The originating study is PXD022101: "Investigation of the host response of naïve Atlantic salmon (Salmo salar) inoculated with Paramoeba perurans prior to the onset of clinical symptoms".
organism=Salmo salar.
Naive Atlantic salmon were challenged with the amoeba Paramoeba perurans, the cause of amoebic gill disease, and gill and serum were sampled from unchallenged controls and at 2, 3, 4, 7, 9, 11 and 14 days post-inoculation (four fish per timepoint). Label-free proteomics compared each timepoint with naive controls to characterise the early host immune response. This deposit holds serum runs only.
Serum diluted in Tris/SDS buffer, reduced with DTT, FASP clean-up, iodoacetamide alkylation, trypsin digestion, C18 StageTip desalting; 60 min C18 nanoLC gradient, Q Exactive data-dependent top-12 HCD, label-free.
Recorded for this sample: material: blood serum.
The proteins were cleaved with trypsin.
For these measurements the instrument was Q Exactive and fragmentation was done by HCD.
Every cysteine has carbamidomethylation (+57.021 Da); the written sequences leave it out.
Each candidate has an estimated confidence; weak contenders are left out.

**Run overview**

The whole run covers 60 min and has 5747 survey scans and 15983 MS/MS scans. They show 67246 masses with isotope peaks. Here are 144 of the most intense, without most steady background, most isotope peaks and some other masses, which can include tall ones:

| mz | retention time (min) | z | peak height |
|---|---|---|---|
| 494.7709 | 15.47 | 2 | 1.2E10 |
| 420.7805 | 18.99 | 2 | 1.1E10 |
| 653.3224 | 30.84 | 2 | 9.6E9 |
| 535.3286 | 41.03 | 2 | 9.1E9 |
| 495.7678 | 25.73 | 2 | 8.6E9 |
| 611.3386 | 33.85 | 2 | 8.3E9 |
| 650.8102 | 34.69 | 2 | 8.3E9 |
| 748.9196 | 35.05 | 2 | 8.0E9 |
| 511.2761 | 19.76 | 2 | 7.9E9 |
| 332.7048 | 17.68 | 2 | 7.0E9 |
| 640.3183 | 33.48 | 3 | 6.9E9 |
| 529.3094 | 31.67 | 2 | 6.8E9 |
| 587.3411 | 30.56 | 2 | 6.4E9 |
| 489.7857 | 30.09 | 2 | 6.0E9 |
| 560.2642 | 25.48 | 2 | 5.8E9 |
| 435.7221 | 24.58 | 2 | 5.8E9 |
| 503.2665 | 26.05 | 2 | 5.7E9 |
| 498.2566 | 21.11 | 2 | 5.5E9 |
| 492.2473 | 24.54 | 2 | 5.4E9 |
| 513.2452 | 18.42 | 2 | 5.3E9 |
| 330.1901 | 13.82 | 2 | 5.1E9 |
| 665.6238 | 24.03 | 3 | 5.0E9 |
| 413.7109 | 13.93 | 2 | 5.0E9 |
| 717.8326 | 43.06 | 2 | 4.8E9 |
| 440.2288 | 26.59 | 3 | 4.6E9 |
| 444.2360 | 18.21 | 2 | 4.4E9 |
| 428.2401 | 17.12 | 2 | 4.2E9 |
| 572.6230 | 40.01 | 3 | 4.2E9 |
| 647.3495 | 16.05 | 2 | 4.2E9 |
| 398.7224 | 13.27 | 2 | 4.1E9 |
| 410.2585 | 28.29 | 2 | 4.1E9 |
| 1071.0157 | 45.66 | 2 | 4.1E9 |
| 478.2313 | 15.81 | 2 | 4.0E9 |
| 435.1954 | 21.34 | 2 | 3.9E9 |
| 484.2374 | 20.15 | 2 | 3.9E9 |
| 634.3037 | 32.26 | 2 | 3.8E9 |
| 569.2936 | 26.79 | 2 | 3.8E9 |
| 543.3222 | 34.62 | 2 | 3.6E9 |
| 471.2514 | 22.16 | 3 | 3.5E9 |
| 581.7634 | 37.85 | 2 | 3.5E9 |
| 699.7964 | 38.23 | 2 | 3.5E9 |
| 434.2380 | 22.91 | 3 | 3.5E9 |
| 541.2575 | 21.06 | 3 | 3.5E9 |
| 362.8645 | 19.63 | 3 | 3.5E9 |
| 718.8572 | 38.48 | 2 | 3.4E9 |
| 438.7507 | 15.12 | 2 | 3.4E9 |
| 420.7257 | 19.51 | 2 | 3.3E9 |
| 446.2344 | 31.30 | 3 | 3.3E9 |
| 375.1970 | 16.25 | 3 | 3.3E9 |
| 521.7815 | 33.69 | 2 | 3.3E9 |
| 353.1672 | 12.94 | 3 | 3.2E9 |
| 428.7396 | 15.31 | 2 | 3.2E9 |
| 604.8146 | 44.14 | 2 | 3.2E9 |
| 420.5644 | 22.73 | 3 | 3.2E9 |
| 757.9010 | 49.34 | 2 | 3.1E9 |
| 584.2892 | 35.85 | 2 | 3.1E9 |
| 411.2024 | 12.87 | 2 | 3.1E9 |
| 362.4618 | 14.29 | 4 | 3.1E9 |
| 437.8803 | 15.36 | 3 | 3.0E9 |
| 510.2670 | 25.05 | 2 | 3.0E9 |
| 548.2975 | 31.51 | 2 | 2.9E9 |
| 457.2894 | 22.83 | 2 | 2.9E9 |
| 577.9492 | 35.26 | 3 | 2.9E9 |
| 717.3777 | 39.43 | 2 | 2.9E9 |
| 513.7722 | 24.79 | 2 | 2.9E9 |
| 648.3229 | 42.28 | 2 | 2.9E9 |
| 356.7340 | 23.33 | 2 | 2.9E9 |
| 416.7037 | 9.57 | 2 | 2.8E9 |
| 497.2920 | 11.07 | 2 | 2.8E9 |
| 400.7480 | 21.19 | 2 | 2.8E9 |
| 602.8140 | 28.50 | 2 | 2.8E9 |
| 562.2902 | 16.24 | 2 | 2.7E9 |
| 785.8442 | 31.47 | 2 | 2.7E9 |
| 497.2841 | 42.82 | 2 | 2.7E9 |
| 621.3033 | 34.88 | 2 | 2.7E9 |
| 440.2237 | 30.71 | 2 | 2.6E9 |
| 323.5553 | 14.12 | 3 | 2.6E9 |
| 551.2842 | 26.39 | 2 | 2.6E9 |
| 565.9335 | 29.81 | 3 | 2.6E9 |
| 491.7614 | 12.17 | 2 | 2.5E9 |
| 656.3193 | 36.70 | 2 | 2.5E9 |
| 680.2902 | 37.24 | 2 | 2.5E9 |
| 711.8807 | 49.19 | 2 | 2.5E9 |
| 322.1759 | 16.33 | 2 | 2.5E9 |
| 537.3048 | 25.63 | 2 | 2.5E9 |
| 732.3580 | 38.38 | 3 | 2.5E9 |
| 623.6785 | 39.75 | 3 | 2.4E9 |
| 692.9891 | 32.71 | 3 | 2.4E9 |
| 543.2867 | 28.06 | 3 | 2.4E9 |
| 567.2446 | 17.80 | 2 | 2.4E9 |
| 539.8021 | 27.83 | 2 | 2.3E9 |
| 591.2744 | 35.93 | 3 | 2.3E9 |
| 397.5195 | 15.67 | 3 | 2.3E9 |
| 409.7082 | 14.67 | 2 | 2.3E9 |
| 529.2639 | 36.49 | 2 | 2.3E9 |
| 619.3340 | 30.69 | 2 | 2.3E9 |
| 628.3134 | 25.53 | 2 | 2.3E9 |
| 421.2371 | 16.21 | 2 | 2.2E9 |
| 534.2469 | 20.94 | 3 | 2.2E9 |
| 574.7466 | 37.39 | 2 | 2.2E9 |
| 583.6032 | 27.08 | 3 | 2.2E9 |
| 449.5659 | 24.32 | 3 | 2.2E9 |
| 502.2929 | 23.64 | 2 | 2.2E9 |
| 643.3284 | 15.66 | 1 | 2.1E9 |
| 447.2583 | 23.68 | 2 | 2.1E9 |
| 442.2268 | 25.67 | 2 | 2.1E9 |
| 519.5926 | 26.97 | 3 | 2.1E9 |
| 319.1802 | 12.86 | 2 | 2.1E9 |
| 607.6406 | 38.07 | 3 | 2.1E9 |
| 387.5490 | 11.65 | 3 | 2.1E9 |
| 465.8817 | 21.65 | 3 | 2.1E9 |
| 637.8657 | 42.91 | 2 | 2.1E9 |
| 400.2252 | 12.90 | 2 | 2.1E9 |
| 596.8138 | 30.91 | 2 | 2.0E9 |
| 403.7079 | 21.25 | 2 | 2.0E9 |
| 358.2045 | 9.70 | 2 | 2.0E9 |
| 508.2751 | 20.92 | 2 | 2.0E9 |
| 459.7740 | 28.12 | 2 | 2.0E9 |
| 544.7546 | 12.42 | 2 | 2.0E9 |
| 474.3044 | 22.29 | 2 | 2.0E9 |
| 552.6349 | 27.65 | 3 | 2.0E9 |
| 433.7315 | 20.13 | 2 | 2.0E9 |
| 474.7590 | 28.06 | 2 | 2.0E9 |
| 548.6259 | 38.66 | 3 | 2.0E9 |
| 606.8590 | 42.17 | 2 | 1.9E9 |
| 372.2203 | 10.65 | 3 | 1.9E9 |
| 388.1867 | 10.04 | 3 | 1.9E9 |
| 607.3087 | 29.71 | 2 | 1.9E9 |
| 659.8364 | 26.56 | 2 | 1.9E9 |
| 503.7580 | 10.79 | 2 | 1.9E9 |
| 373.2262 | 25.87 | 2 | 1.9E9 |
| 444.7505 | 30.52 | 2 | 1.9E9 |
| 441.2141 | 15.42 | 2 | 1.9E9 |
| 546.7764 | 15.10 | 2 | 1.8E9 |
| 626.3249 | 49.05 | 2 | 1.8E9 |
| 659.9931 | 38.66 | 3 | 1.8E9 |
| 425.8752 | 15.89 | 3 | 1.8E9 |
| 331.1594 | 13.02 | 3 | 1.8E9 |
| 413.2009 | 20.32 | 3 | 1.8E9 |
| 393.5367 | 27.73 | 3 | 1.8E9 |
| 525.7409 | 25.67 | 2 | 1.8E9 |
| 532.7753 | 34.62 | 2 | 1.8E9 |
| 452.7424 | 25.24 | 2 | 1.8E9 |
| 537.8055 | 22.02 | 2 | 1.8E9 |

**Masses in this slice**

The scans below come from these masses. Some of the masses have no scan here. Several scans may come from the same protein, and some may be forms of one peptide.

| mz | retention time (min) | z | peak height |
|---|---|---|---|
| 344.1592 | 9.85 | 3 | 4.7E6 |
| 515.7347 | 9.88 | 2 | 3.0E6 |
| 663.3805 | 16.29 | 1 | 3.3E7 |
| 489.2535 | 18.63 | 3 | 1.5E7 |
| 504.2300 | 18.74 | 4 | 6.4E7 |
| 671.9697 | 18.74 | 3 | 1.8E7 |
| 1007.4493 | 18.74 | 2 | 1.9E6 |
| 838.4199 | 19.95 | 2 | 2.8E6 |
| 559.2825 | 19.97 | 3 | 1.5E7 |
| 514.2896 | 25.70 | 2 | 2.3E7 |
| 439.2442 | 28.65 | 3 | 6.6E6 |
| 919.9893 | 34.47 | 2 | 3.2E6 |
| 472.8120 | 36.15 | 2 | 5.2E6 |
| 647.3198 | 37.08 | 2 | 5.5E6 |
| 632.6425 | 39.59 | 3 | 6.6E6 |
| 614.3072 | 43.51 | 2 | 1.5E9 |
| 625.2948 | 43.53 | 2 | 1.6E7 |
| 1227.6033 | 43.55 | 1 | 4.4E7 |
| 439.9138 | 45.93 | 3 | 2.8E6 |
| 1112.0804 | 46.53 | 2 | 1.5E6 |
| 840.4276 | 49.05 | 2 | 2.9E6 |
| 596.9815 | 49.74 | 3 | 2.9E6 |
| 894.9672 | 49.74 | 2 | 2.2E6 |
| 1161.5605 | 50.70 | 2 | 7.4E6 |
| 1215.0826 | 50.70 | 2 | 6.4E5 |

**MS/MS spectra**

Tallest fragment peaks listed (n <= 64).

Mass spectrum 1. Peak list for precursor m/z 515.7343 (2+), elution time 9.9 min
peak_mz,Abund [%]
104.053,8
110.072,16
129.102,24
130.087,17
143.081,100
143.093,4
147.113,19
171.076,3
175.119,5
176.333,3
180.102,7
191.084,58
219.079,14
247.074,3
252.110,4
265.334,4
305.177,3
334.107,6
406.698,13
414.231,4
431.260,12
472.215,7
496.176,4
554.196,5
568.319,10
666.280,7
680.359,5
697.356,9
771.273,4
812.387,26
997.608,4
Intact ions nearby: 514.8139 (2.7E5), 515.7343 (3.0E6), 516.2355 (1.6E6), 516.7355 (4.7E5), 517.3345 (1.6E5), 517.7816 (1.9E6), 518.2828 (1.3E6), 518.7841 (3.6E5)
Peptide call: SMDEHNGLK
Confidence: 0.99
Alternative assignments: none found
From: Microfibril-associated glycoprotein 4 (MFAP4, B5XCK0)
Interpreted peaks: immonium M = 104.053, immonium H = 110.072, y1-18 = 129.102, y1-17 = 130.087, y1 = 147.113, a2 = 191.084, b2 = 219.079, internal MD = 247.074, internal HN = 252.110, b3 = 334.107, y7^2+ = 406.698, y4-17 = 414.231, y4 = 431.260, y8^2+ = 472.215, internal DEHN = 496.176, y5 = 568.319, y6 = 697.356, b7 = 771.273, y7 = 812.387

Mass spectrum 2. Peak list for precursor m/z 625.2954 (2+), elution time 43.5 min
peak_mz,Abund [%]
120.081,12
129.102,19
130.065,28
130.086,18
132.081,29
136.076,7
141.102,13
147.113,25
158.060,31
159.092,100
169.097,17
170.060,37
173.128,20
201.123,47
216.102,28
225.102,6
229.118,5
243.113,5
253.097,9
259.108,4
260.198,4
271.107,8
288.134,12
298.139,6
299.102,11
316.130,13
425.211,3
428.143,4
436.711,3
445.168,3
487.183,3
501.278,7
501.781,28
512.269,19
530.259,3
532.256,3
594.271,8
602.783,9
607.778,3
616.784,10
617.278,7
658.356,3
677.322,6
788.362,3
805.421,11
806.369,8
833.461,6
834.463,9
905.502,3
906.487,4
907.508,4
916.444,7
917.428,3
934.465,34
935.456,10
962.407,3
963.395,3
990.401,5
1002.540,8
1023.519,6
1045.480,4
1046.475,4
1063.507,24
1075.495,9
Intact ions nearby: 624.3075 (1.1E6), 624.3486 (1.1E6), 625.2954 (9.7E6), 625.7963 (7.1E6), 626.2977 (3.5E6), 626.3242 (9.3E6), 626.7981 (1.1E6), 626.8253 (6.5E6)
Peptide call: unidentified

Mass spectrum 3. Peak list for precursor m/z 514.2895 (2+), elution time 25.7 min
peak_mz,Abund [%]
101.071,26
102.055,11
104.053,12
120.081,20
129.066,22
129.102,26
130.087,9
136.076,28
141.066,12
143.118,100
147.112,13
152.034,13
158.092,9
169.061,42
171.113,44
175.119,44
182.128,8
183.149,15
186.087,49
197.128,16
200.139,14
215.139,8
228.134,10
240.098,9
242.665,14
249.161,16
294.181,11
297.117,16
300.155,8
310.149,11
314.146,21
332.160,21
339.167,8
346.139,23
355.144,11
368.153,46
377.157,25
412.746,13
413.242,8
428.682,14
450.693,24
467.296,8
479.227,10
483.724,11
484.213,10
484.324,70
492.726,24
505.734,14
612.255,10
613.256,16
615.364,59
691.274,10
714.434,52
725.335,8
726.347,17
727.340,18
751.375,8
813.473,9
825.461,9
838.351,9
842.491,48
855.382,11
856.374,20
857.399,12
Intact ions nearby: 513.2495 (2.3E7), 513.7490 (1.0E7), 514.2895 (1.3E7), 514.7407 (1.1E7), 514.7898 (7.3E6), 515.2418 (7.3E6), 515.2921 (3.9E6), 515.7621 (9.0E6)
Peptide call: GQQVMPVLR
Confidence: 0.99
Alternative assignments: none found
From: Uncharacterized protein si:ch211-183d21.1 (si:ch211-183d21.1, A0A1S3NFZ3)
Interpreted peaks: immonium Q = 101.071, immonium M = 104.053, a2 = 158.092, b2-17 = 169.061, y1 = 175.119, b2 = 186.087, y4^2+ = 242.665, b3-17 = 297.117, b3 = 314.146, y4-17 = 467.296, y4 = 484.324, y5 = 615.364, y6 = 714.434, y7-17 = 825.461, y7 = 842.491

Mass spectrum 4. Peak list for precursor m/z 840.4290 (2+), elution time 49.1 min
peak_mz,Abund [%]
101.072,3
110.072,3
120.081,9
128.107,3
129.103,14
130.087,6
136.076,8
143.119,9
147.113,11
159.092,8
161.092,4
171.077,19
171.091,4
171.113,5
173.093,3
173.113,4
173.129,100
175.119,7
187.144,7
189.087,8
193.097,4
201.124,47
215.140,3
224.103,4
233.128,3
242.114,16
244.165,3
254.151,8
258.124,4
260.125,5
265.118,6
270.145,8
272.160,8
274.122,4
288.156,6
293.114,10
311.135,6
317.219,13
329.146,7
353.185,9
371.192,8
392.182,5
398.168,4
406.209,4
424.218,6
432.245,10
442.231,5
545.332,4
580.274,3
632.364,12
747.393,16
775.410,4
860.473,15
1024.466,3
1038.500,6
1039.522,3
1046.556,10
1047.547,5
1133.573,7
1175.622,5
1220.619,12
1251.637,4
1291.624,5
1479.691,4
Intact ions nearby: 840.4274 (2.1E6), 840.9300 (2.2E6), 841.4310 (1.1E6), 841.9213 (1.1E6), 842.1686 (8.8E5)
Peptide call: SISTASSWLDSIDGLK
Confidence: 0.99
Alternative assignments: none found
From: Apolipoprotein C-II (LOC106605686, A0A1S3RXS9)
Interpreted peaks: y1-18 = 129.103, y1-17 = 130.087, internal GL-28 = 143.119, y1 = 147.113, immonium W = 159.092, internal ST-28 = 161.092, internal ST-18 = 171.077, internal GL = 171.113, internal TA = 173.093, a2 = 173.129, internal ST = 189.087, b2 = 201.124, internal STA-18 = 242.114, internal STA = 260.125, b3-18 = 270.145, internal SW = 274.122, b3 = 288.156, y3 = 317.219, b4-18 = 371.192, y4 = 432.245, b5-18 = 442.231, y5 = 545.332, y6 = 632.364, y7 = 747.393, y8 = 860.473, y9 = 1046.556, y10 = 1133.573, y11 = 1220.619

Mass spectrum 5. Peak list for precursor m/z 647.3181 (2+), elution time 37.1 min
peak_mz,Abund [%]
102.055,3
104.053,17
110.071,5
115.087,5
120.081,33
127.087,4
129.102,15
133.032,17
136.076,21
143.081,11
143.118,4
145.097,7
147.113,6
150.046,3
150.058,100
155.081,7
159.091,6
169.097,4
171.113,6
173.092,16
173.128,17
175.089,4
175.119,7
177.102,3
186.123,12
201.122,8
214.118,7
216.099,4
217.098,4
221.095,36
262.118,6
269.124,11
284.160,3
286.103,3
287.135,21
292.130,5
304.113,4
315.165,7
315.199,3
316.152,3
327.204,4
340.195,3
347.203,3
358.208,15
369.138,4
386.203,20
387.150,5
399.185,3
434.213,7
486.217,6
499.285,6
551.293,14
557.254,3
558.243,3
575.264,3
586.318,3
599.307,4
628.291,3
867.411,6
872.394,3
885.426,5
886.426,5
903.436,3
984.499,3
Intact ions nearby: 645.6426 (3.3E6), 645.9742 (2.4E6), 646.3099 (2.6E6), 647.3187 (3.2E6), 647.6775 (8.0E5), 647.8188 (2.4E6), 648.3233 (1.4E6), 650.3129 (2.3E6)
Peptide call: ATNVLSDTTVAAM
Confidence: 0.99
Alternative assignments: none found
From: Apolipoprotein C-II (LOC106605686, A0A1S3RXS9)
Interpreted peaks: immonium M = 104.053, internal AA-28 = 115.087, internal AA = 143.081, internal VA-28 = 143.118, a2 = 145.097, y1 = 150.058, b2-18 = 155.081, internal VA = 171.113, b2 = 173.092, internal LS-28 = 173.128, internal NV-28 = 186.123, internal LS = 201.122, internal NV = 214.118, internal TN = 216.099, y2 = 221.095, b3-18 = 269.124, internal SDT-18 = 286.103, b3 = 287.135, y3 = 292.130, internal SDT = 304.113, internal TNV = 315.165, internal LSD = 316.152, internal NVL = 327.204, a4 = 358.208, b4 = 386.203, b5 = 499.285, b6 = 586.318, b9-18 = 885.426, b9-18 iso1 = 886.426, b9 = 903.436, b10-18 = 984.499

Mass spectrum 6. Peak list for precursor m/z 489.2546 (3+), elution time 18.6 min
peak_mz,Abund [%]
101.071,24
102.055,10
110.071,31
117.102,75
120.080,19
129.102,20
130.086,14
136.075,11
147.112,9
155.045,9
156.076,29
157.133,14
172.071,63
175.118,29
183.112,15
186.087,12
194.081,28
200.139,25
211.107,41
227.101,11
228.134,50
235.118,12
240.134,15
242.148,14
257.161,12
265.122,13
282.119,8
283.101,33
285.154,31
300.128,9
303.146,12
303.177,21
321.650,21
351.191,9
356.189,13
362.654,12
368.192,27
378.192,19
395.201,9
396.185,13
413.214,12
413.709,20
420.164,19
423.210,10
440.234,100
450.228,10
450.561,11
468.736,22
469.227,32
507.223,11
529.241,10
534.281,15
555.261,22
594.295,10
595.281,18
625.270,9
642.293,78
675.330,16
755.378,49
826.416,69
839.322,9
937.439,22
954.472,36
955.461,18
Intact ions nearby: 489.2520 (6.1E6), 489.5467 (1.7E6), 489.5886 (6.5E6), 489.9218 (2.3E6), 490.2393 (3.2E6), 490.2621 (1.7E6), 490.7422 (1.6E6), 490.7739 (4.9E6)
Peptide call: VQGNIQALSDHQR
Confidence: 0.99
Alternative assignments: none found
From: Uncharacterized protein si:ch211-183d21.1 (si:ch211-183d21.1, A0A1S3NFZ3)
Interpreted peaks: immonium Q = 101.071, immonium H = 110.071, internal GN = 172.071, y1 = 175.118, internal QG = 186.087, a2 = 200.139, b2-17 = 211.107, b2 = 228.134, internal IQ = 242.148, a3 = 257.161, b3 = 285.154, internal QGN = 300.128, y2 = 303.177, y5^2+ = 321.650, internal NIQ = 356.189, y6^2+ = 378.192, internal QGNI = 413.214, y7^2+ = 413.709, y3-17 = 423.210, y3 = 440.234, y8-18^2+ = 468.736, y8-17^2+ = 469.227, y9^2+ = 534.281, y4 = 555.261, y5-17 = 625.270, y5 = 642.293, y12-17^2+ = 675.330, y6 = 755.378, y7 = 826.416, y8-17 = 937.439, y8 = 954.472

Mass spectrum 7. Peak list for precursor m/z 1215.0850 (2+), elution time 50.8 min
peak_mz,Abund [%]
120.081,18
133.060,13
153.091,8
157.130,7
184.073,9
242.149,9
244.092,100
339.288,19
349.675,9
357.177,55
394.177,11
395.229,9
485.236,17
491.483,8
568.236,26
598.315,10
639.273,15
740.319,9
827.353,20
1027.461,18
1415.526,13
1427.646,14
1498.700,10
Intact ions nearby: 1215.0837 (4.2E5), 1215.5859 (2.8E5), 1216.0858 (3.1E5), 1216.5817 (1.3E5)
Peptide call: DQILGAFWAGETLSLSTASSSCK
Confidence: 0.99
Alternative assignments: none found
From: Protein LEG1 homolog (LOC106607754, A0A1S3S853)
Interpreted peaks: immonium F = 120.081, internal QI = 242.149, b2 = 244.092, b3 = 357.177, y3 = 394.177, y5 = 568.236, b6 = 598.315, y6 = 639.273, y7 = 740.319, y8 = 827.353, y10 = 1027.461, y14 = 1427.646, y15 = 1498.700

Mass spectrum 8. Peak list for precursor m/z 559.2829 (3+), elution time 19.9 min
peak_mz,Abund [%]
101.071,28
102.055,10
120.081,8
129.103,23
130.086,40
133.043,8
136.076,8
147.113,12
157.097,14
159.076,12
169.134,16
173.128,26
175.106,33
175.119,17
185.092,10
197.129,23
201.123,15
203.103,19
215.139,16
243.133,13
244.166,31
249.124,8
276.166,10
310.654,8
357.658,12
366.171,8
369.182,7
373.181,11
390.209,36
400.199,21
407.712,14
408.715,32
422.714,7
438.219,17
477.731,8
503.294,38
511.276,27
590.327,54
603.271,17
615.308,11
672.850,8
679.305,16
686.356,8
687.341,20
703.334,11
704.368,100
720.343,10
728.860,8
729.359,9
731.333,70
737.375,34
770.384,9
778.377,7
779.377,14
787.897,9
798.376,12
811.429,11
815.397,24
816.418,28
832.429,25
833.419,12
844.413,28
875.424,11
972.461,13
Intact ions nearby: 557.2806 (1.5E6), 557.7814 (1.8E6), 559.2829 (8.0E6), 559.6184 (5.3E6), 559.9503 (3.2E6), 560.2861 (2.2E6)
Peptide call: TTERDQLQNSLNTR
Confidence: 0.99
Alternative assignments: none found
From: a variant or close relative of GRIP domain-containing protein RUD3-like (LOC123744215, A0ABM3F6N0)
Interpreted peaks: immonium Q = 101.071, immonium E = 102.055, internal SL-28 = 173.128, a2 = 175.106, y1 = 175.119, b2-18 = 185.092, internal SL = 201.123, b2 = 203.103, y2 = 276.166, b6-17^2+ = 357.658, b6^2+ = 366.171, y3-17 = 373.181, y3 = 390.209, y7-18^2+ = 407.712, b7^2+ = 422.714, b8-18^2+ = 477.731, y4 = 503.294, y5 = 590.327, b5 = 603.271, y11^2+ = 672.850, y6-18 = 686.356, y6-17 = 687.341, a6 = 703.334, y6 = 704.368, y12-17^2+ = 728.860, y12-17^2+ iso1 = 729.359, b6 = 731.333, y12^2+ = 737.375, y13-17^2+ = 779.377, y13^2+ = 787.897, y7-17 = 815.397, a7 = 816.418, y7 = 832.429, b7 = 844.413, b8 = 972.461

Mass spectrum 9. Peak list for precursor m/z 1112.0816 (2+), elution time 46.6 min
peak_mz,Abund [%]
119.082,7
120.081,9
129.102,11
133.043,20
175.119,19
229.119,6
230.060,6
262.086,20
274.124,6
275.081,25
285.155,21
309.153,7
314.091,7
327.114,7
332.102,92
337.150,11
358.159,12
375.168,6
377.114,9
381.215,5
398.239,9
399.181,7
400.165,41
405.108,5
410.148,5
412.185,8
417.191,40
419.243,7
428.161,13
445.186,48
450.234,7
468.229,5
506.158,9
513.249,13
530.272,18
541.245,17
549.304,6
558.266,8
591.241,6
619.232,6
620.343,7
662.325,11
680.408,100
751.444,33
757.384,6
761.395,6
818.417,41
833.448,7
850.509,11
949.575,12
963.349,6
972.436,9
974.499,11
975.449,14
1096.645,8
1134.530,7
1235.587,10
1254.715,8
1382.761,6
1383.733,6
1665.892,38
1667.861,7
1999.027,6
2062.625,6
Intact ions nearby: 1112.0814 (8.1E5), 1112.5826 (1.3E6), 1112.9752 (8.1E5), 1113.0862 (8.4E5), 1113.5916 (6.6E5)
Peptide call: CNGLLPADQSAFVVAPPTPLR
Confidence: 0.99
Alternative assignments: none found
From: Uncharacterized protein si:ch211-183d21.1 (si:ch211-183d21.1, A0A1S3NFZ3)
Interpreted peaks: immonium F = 120.081, a1 = 133.043, y1 = 175.119, b2 = 275.081, internal NGL = 285.155, b3-18 = 314.091, b3 = 332.102, internal NGLL = 398.239, a4 = 417.191, b4-17 = 428.161, b4 = 445.186, a5 = 530.272, b5-17 = 541.245, b5 = 558.266, y6 = 680.408, y7 = 751.444, y16^2+ = 833.448, y8 = 850.509, y9 = 949.575, y10 = 1096.645, y12 = 1254.715, y13 = 1382.761, y16 = 1665.892

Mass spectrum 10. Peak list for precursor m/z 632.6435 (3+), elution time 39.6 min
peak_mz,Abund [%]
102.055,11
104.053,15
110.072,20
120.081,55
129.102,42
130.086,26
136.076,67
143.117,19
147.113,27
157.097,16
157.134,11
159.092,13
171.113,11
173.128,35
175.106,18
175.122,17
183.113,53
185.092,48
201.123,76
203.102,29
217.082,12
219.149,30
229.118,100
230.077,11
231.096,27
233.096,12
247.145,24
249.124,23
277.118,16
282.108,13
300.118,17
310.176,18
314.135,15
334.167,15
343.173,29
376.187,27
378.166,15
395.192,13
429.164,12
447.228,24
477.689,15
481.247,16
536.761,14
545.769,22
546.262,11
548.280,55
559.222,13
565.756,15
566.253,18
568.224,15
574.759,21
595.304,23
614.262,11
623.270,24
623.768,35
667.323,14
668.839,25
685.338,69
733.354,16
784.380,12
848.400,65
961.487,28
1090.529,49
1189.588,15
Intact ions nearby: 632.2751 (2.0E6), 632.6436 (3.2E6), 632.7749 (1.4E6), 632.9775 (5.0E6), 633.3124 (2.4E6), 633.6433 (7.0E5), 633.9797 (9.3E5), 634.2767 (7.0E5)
Peptide call: LDTTEFVELYHTSGQR
Confidence: 0.99
Alternative assignments: none found
From: Uncharacterized protein si:ch211-183d21.1 (si:ch211-183d21.1, A0A1S3NFZ3)
Interpreted peaks: immonium E = 102.055, immonium H = 110.072, immonium F = 120.081, immonium Y = 136.076, y1 = 175.122, internal TT-18 = 185.092, a2 = 201.123, internal TT = 203.102, internal DT = 217.082, internal FV-28 = 219.149, b2 = 229.118, internal TE = 231.096, internal FV = 247.145, internal EF-28 = 249.124, internal EF = 277.118, y6-18^2+ = 334.167, y6^2+ = 343.173, internal EFV = 376.187, internal TEF = 378.166, y4 = 447.228, y8^2+ = 481.247, y9-18^2+ = 536.761, y9^2+ = 545.769, y5 = 548.280, y10^2+ = 595.304, y6-18 = 667.323, y11^2+ = 668.839, y6 = 685.338, y12^2+ = 733.354, y7 = 848.400, y8 = 961.487, y9 = 1090.529, y10 = 1189.588

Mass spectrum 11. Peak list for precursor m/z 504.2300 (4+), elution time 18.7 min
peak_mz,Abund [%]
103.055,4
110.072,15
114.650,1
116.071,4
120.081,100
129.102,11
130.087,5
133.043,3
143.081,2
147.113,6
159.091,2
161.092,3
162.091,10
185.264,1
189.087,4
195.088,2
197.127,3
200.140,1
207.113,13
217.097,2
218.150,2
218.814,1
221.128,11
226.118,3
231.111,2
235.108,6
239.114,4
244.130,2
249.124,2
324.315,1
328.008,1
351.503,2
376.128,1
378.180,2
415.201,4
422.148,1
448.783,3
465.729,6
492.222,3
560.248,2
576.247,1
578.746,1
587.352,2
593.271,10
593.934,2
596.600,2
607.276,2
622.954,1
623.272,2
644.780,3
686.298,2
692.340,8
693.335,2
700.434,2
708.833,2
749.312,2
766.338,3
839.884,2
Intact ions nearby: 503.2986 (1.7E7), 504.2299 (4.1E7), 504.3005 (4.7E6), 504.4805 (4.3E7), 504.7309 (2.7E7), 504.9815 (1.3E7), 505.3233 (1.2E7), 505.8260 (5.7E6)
Peptide call: FSTFDKDQDTHVTNCAK
Confidence: 0.99
Alternative assignments: none found
From: Microfibril-associated glycoprotein 4 (MFAP4, B5XCK0)
Interpreted peaks: immonium H = 110.072, immonium F = 120.081, y1-18 = 129.102, y1-17 = 130.087, immonium C(cam) = 133.043, y1 = 147.113, internal ST-28 = 161.092, internal ST = 189.087, y2-18 = 200.140, a2 = 207.113, b2-18 = 217.097, y2 = 218.150, internal TF-28 = 221.128, internal TF-18 = 231.111, b2 = 235.108, internal TH = 239.114, internal DK = 244.130, internal TF = 249.124, internal TNC = 376.128, y3 = 378.180, y7^2+ = 415.201, y8^2+ = 465.729, y4 = 492.222, y14^3+ = 560.248, y5-17 = 576.247, y10-17^2+ = 578.746, y5 = 593.271, y15^3+ = 593.934, y16^3+ = 622.954, b16^3+ = 623.272, y11^2+ = 644.780, y6 = 692.340, y12^2+ = 708.833, y13^2+ = 766.338, y14^2+ = 839.884

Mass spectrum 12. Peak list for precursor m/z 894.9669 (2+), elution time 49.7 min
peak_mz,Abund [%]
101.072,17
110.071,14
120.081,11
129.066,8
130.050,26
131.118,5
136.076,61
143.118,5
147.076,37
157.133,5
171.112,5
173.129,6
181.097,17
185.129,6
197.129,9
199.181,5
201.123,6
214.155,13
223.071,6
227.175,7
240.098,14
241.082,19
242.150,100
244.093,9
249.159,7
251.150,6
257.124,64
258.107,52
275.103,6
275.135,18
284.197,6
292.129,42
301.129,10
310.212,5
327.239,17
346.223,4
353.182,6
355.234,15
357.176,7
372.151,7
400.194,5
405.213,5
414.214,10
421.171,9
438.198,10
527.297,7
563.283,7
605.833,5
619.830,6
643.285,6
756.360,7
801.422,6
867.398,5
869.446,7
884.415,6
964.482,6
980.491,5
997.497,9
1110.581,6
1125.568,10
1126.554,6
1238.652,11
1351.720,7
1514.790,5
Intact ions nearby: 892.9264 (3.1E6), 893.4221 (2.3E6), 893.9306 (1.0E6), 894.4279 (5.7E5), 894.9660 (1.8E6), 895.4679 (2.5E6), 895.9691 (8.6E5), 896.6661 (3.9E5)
Peptide call: AGILQDQVYHILYQQ
Confidence: 0.99
Alternative assignments: none found
From: Apolipoprotein C-II (LOC106605686, A0A1S3RXS9)
Interpreted peaks: a2 = 101.072, immonium H = 110.071, b2 = 129.066, y1-17 = 130.050, immonium Y = 136.076, internal GI-28 = 143.118, y1 = 147.076, internal GI = 171.112, internal IL-28 = 199.181, a3 = 214.155, internal IL = 227.175, b3 = 242.150, internal QD = 244.093, internal HI = 251.150, y2-18 = 257.124, y2-17 = 258.107, y2 = 275.135, internal GIL = 284.197, internal YQ = 292.129, internal YH = 301.129, a4 = 327.239, b4 = 355.234, internal LQD = 357.176, internal QDQ = 372.151, internal VYH = 400.194, internal LYQ = 405.213, internal YHI = 414.214, y3-17 = 421.171, y3 = 438.198, internal YHIL = 527.297, b10^2+ = 563.283, b11^2+ = 619.830, y6 = 801.422, y7 = 964.482, b10 = 1125.568, b11 = 1238.652, b13 = 1514.790

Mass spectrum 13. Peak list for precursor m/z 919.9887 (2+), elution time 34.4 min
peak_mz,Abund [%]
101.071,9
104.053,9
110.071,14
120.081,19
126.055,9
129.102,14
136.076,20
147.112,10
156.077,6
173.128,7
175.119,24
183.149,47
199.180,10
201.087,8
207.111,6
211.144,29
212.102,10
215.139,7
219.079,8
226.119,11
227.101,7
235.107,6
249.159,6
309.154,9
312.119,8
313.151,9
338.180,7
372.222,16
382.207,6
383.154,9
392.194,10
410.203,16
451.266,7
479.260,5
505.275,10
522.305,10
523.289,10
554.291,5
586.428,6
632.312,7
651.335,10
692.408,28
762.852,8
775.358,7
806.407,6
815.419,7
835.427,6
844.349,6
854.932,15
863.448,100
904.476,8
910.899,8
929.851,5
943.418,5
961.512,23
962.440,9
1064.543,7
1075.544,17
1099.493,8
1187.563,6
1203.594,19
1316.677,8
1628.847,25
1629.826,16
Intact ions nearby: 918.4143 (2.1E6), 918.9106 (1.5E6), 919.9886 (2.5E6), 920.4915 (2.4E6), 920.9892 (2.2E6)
Peptide call: LPPNTIQNGPDAVALYR
Confidence: 0.99
Alternative assignments: none found
From: Uncharacterized protein si:ch211-183d21.1 (si:ch211-183d21.1, A0A1S3NFZ3)
Interpreted peaks: immonium Q = 101.071, immonium Y = 136.076, y1 = 175.119, a2 = 183.149, b2 = 211.144, internal PN = 212.102, internal TI = 215.139, internal PPN = 309.154, internal PNT = 313.151, y2 = 338.180, internal PPNT = 410.203, y3 = 451.266, b5-18 = 505.275, y4 = 522.305, b5 = 523.289, internal PNTIQ = 554.291, y6 = 692.408, y15-17^2+ = 806.407, y16-17^2+ = 854.932, y16^2+ = 863.448, y8 = 904.476, y9 = 961.512, y10 = 1075.544, y11 = 1203.594, y12 = 1316.677, y15 = 1628.847

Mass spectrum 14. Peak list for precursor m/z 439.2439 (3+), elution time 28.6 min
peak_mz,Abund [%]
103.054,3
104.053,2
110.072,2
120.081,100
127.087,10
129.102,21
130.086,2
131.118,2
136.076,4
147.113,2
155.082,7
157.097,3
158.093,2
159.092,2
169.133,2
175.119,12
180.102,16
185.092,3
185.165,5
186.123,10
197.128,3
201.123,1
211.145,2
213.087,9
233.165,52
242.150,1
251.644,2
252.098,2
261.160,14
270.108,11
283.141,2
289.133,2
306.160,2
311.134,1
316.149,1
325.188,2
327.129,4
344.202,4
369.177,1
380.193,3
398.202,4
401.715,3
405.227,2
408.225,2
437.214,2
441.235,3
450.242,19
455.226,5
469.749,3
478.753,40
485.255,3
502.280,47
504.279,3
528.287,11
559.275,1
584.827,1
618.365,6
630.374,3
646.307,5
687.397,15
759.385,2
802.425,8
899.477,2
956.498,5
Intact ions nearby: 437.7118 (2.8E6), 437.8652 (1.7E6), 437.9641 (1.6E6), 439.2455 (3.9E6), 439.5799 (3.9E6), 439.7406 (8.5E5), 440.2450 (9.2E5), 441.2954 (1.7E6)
Peptide call: FLVGPDGKPVMR
Confidence: 0.99
Alternative assignments: none found
From: Glutathione peroxidase (gpx3, A0A1S3SWV1)
Interpreted peaks: immonium M = 104.053, immonium F = 120.081, internal GP-28 = 127.087, internal VG-28 = 129.102, internal GP = 155.082, internal VG = 157.097, y1-17 = 158.093, internal PV-28 = 169.133, y1 = 175.119, internal PD-28 = 185.092, internal GK = 186.123, internal PV = 197.128, internal PD = 213.087, a2 = 233.165, y4^2+ = 251.644, b2 = 261.160, internal GPD = 270.108, y2-17 = 289.133, y2 = 306.160, internal GPDG = 327.129, y6^2+ = 344.202, internal VGPD = 369.177, internal PDGK = 398.202, y7^2+ = 401.715, y3 = 405.227, y8-18^2+ = 441.235, y8^2+ = 450.242, y9-18^2+ = 469.749, y9^2+ = 478.753, y4-17 = 485.255, y4 = 502.280, y10^2+ = 528.287, y11^2+ = 584.827, y5 = 630.374, y6 = 687.397, y7 = 802.425, y8 = 899.477, y9 = 956.498

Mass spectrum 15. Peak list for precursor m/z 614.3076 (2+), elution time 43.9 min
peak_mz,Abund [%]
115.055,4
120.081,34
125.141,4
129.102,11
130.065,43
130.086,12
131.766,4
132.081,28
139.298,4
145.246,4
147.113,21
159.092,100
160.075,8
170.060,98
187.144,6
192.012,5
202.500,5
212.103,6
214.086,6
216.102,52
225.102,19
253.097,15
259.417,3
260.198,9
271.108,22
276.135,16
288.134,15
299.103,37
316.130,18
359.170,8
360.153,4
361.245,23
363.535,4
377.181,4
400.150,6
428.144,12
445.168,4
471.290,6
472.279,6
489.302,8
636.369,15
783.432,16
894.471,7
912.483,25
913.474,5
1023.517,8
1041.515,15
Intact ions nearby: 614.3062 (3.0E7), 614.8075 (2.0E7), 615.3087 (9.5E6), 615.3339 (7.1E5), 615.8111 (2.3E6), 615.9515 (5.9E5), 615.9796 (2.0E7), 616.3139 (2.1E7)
Peptide call: WEEFFQTLK
Confidence: 0.99
Alternative assignments: none found
From: Protein LEG1 homolog (LOC106607754, A0A1S3S853)
Interpreted peaks: immonium F = 120.081, y1-18 = 129.102, y1-17 = 130.086, y1 = 147.113, immonium W = 159.092, y2 = 260.198, internal FQ = 276.135, a2 = 288.134, b2 = 316.130, internal FQT-18 = 359.170, y3 = 361.245, internal FQT = 377.181, b3 = 445.168, y4-18 = 471.290, y4-17 = 472.279, y4 = 489.302, y5 = 636.369, y6 = 783.432, y7-18 = 894.471, y7 = 912.483, y8-18 = 1023.517, y8 = 1041.515

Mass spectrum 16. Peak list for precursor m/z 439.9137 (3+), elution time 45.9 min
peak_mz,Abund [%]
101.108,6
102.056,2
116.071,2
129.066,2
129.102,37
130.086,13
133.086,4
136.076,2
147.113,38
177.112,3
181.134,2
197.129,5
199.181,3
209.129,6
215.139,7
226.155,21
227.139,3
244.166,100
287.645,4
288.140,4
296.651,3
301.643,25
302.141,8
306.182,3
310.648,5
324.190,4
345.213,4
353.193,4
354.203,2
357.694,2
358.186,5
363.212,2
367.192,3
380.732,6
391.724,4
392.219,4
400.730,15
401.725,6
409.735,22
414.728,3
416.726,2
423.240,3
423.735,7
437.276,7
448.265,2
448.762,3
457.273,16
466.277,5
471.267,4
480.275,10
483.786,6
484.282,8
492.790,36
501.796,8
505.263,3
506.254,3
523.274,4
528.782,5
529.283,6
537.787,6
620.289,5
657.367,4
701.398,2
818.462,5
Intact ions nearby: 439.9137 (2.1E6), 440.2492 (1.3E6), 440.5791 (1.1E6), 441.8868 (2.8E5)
Peptide call: no confident match

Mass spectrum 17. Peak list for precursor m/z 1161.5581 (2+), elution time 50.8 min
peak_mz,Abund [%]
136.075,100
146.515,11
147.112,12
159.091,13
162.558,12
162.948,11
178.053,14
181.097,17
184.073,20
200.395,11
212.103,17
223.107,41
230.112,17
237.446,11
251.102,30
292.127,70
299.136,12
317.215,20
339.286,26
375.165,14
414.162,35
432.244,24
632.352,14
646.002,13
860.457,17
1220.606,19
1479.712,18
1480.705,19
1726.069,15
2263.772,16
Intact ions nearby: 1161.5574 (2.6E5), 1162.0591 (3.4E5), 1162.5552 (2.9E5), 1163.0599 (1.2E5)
Against scan 4, the neutral mass is about 642.26 Da heavier. Recurring here: that scan's y1, y3, y4, y6, y8 and y11.
Peptide call: SYYQTSISTASSWLDSIDGLK
Confidence: 0.90
Alternative assignments: none found
From: Apolipoprotein C-II (LOC106605686, A0A1S3RXS9)
Interpreted peaks: immonium Y = 136.075, y1 = 147.112, immonium W = 159.091, internal QT-18 = 212.103, a2 = 223.107, internal QT = 230.112, b2 = 251.102, internal YQ = 292.127, y3 = 317.215, b3 = 414.162, y4 = 432.244, y6 = 632.352, y8 = 860.457, y11 = 1220.606, y14 = 1479.712, y14 iso1 = 1480.705

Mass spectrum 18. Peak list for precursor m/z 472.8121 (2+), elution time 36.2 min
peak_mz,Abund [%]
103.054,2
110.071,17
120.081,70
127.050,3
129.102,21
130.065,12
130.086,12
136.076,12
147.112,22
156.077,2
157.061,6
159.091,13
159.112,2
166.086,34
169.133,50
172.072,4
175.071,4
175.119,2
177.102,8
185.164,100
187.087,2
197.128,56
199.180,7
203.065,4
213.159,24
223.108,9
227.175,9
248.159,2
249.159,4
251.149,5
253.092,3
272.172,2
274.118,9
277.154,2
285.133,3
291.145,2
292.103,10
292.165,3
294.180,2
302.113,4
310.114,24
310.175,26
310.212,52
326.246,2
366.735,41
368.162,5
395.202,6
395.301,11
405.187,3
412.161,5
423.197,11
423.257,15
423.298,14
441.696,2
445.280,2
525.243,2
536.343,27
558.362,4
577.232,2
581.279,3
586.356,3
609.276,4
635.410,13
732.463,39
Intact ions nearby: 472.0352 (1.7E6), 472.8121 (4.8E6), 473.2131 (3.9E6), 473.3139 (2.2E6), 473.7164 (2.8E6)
Peptide call: VLPVILYK
Confidence: 0.99
Alternative assignments: none found
From: Hemicentin-1-like (LOC106598884, A0ABM3EE95)
Interpreted peaks: y1-18 = 129.102, y1-17 = 130.086, immonium Y = 136.076, y1 = 147.112, internal PV-28 = 169.133, a2 = 185.164, internal PV = 197.128, internal IL-28 = 199.180, b2 = 213.159, internal IL = 227.175, internal LY-28 = 249.159, internal LY = 277.154, y2-18 = 292.165, y2 = 310.175, b3 = 310.212, internal VIL = 326.246, y6^2+ = 366.735, y3 = 423.257, internal LPVI = 423.298, y4 = 536.343, internal PVILY = 586.356, y5 = 635.410, y6 = 732.463

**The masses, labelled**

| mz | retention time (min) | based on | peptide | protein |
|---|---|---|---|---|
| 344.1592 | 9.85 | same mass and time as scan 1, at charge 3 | SMDEHNGLK | MFAP4 |
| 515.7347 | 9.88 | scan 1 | SMDEHNGLK | MFAP4 |
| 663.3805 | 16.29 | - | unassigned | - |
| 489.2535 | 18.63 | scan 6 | VQGNIQALSDHQR | si:ch211-183d21.1 |
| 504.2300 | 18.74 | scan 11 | FSTFDKDQDTHVTNCAK | MFAP4 |
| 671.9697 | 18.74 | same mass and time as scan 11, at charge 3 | FSTFDKDQDTHVTNCAK | MFAP4 |
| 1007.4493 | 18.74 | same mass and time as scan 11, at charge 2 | FSTFDKDQDTHVTNCAK | MFAP4 |
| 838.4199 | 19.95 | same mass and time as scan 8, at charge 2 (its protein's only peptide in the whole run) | TTERDQLQNSLNTR | a variant or close relative of GRIP domain-containing protein RUD3-like (A0ABM3F6N0) (rests on one peptide) |
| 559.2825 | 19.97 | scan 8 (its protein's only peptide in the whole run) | TTERDQLQNSLNTR | a variant or close relative of GRIP domain-containing protein RUD3-like (A0ABM3F6N0) (rests on one peptide) |
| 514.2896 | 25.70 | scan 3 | GQQVMPVLR | si:ch211-183d21.1 |
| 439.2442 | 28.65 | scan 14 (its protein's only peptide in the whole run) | FLVGPDGKPVMR | gpx3 (rests on one peptide) |
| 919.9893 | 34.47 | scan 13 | LPPNTIQNGPDAVALYR | si:ch211-183d21.1 |
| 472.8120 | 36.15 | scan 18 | VLPVILYK | Hemicentin-1-like (A0ABM3EE95) |
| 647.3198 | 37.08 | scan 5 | ATNVLSDTTVAAM | Apolipoprotein C-II (A0A1S3RXS9) |
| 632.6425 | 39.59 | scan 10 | LDTTEFVELYHTSGQR | si:ch211-183d21.1 |
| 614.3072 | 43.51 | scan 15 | WEEFFQTLK | Protein LEG1 homolog (A0A1S3S853) |
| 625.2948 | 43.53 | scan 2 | unassigned | - |
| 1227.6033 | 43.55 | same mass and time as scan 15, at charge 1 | WEEFFQTLK | Protein LEG1 homolog (A0A1S3S853) |
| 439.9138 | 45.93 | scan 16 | unassigned | - |
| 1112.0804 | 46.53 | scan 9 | CNGLLPADQSAFVVAPPTPLR | si:ch211-183d21.1 |
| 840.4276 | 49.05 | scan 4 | SISTASSWLDSIDGLK | Apolipoprotein C-II (A0A1S3RXS9) |
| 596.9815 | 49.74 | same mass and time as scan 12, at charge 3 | AGILQDQVYHILYQQ | Apolipoprotein C-II (A0A1S3RXS9) |
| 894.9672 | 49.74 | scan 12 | AGILQDQVYHILYQQ | Apolipoprotein C-II (A0A1S3RXS9) |
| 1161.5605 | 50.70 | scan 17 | SYYQTSISTASSWLDSIDGLK | Apolipoprotein C-II (A0A1S3RXS9) |
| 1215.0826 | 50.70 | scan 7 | DQILGAFWAGETLSLSTASSSCK | Protein LEG1 homolog (A0A1S3S853) |

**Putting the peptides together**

- Scans 1 and 11: 2 peptides of Microfibril-associated glycoprotein 4 (MFAP4, B5XCK0). These scans cover residues 161-186 of its 240 residues.
- Scans 3, 6, 9, 10 and 13: 5 peptides of Uncharacterized protein si:ch211-183d21.1 (si:ch211-183d21.1, A0A1S3NFZ3). These scans cover residues 43-58, 485-501, 564-584, 725-733 and 839-851 of its 928 residues.
- Scans 4, 5, 12 and 17: 4 peptides of Apolipoprotein C-II (LOC106605686, A0A1S3RXS9). These scans cover residues 127-147, 152-164 and 167-181 of its 181 residues.
- Scans 7 and 15: 2 peptides of Protein LEG1 homolog (LOC106607754, A0A1S3S853). These scans cover residues 183-191 and 205-227 of its 363 residues.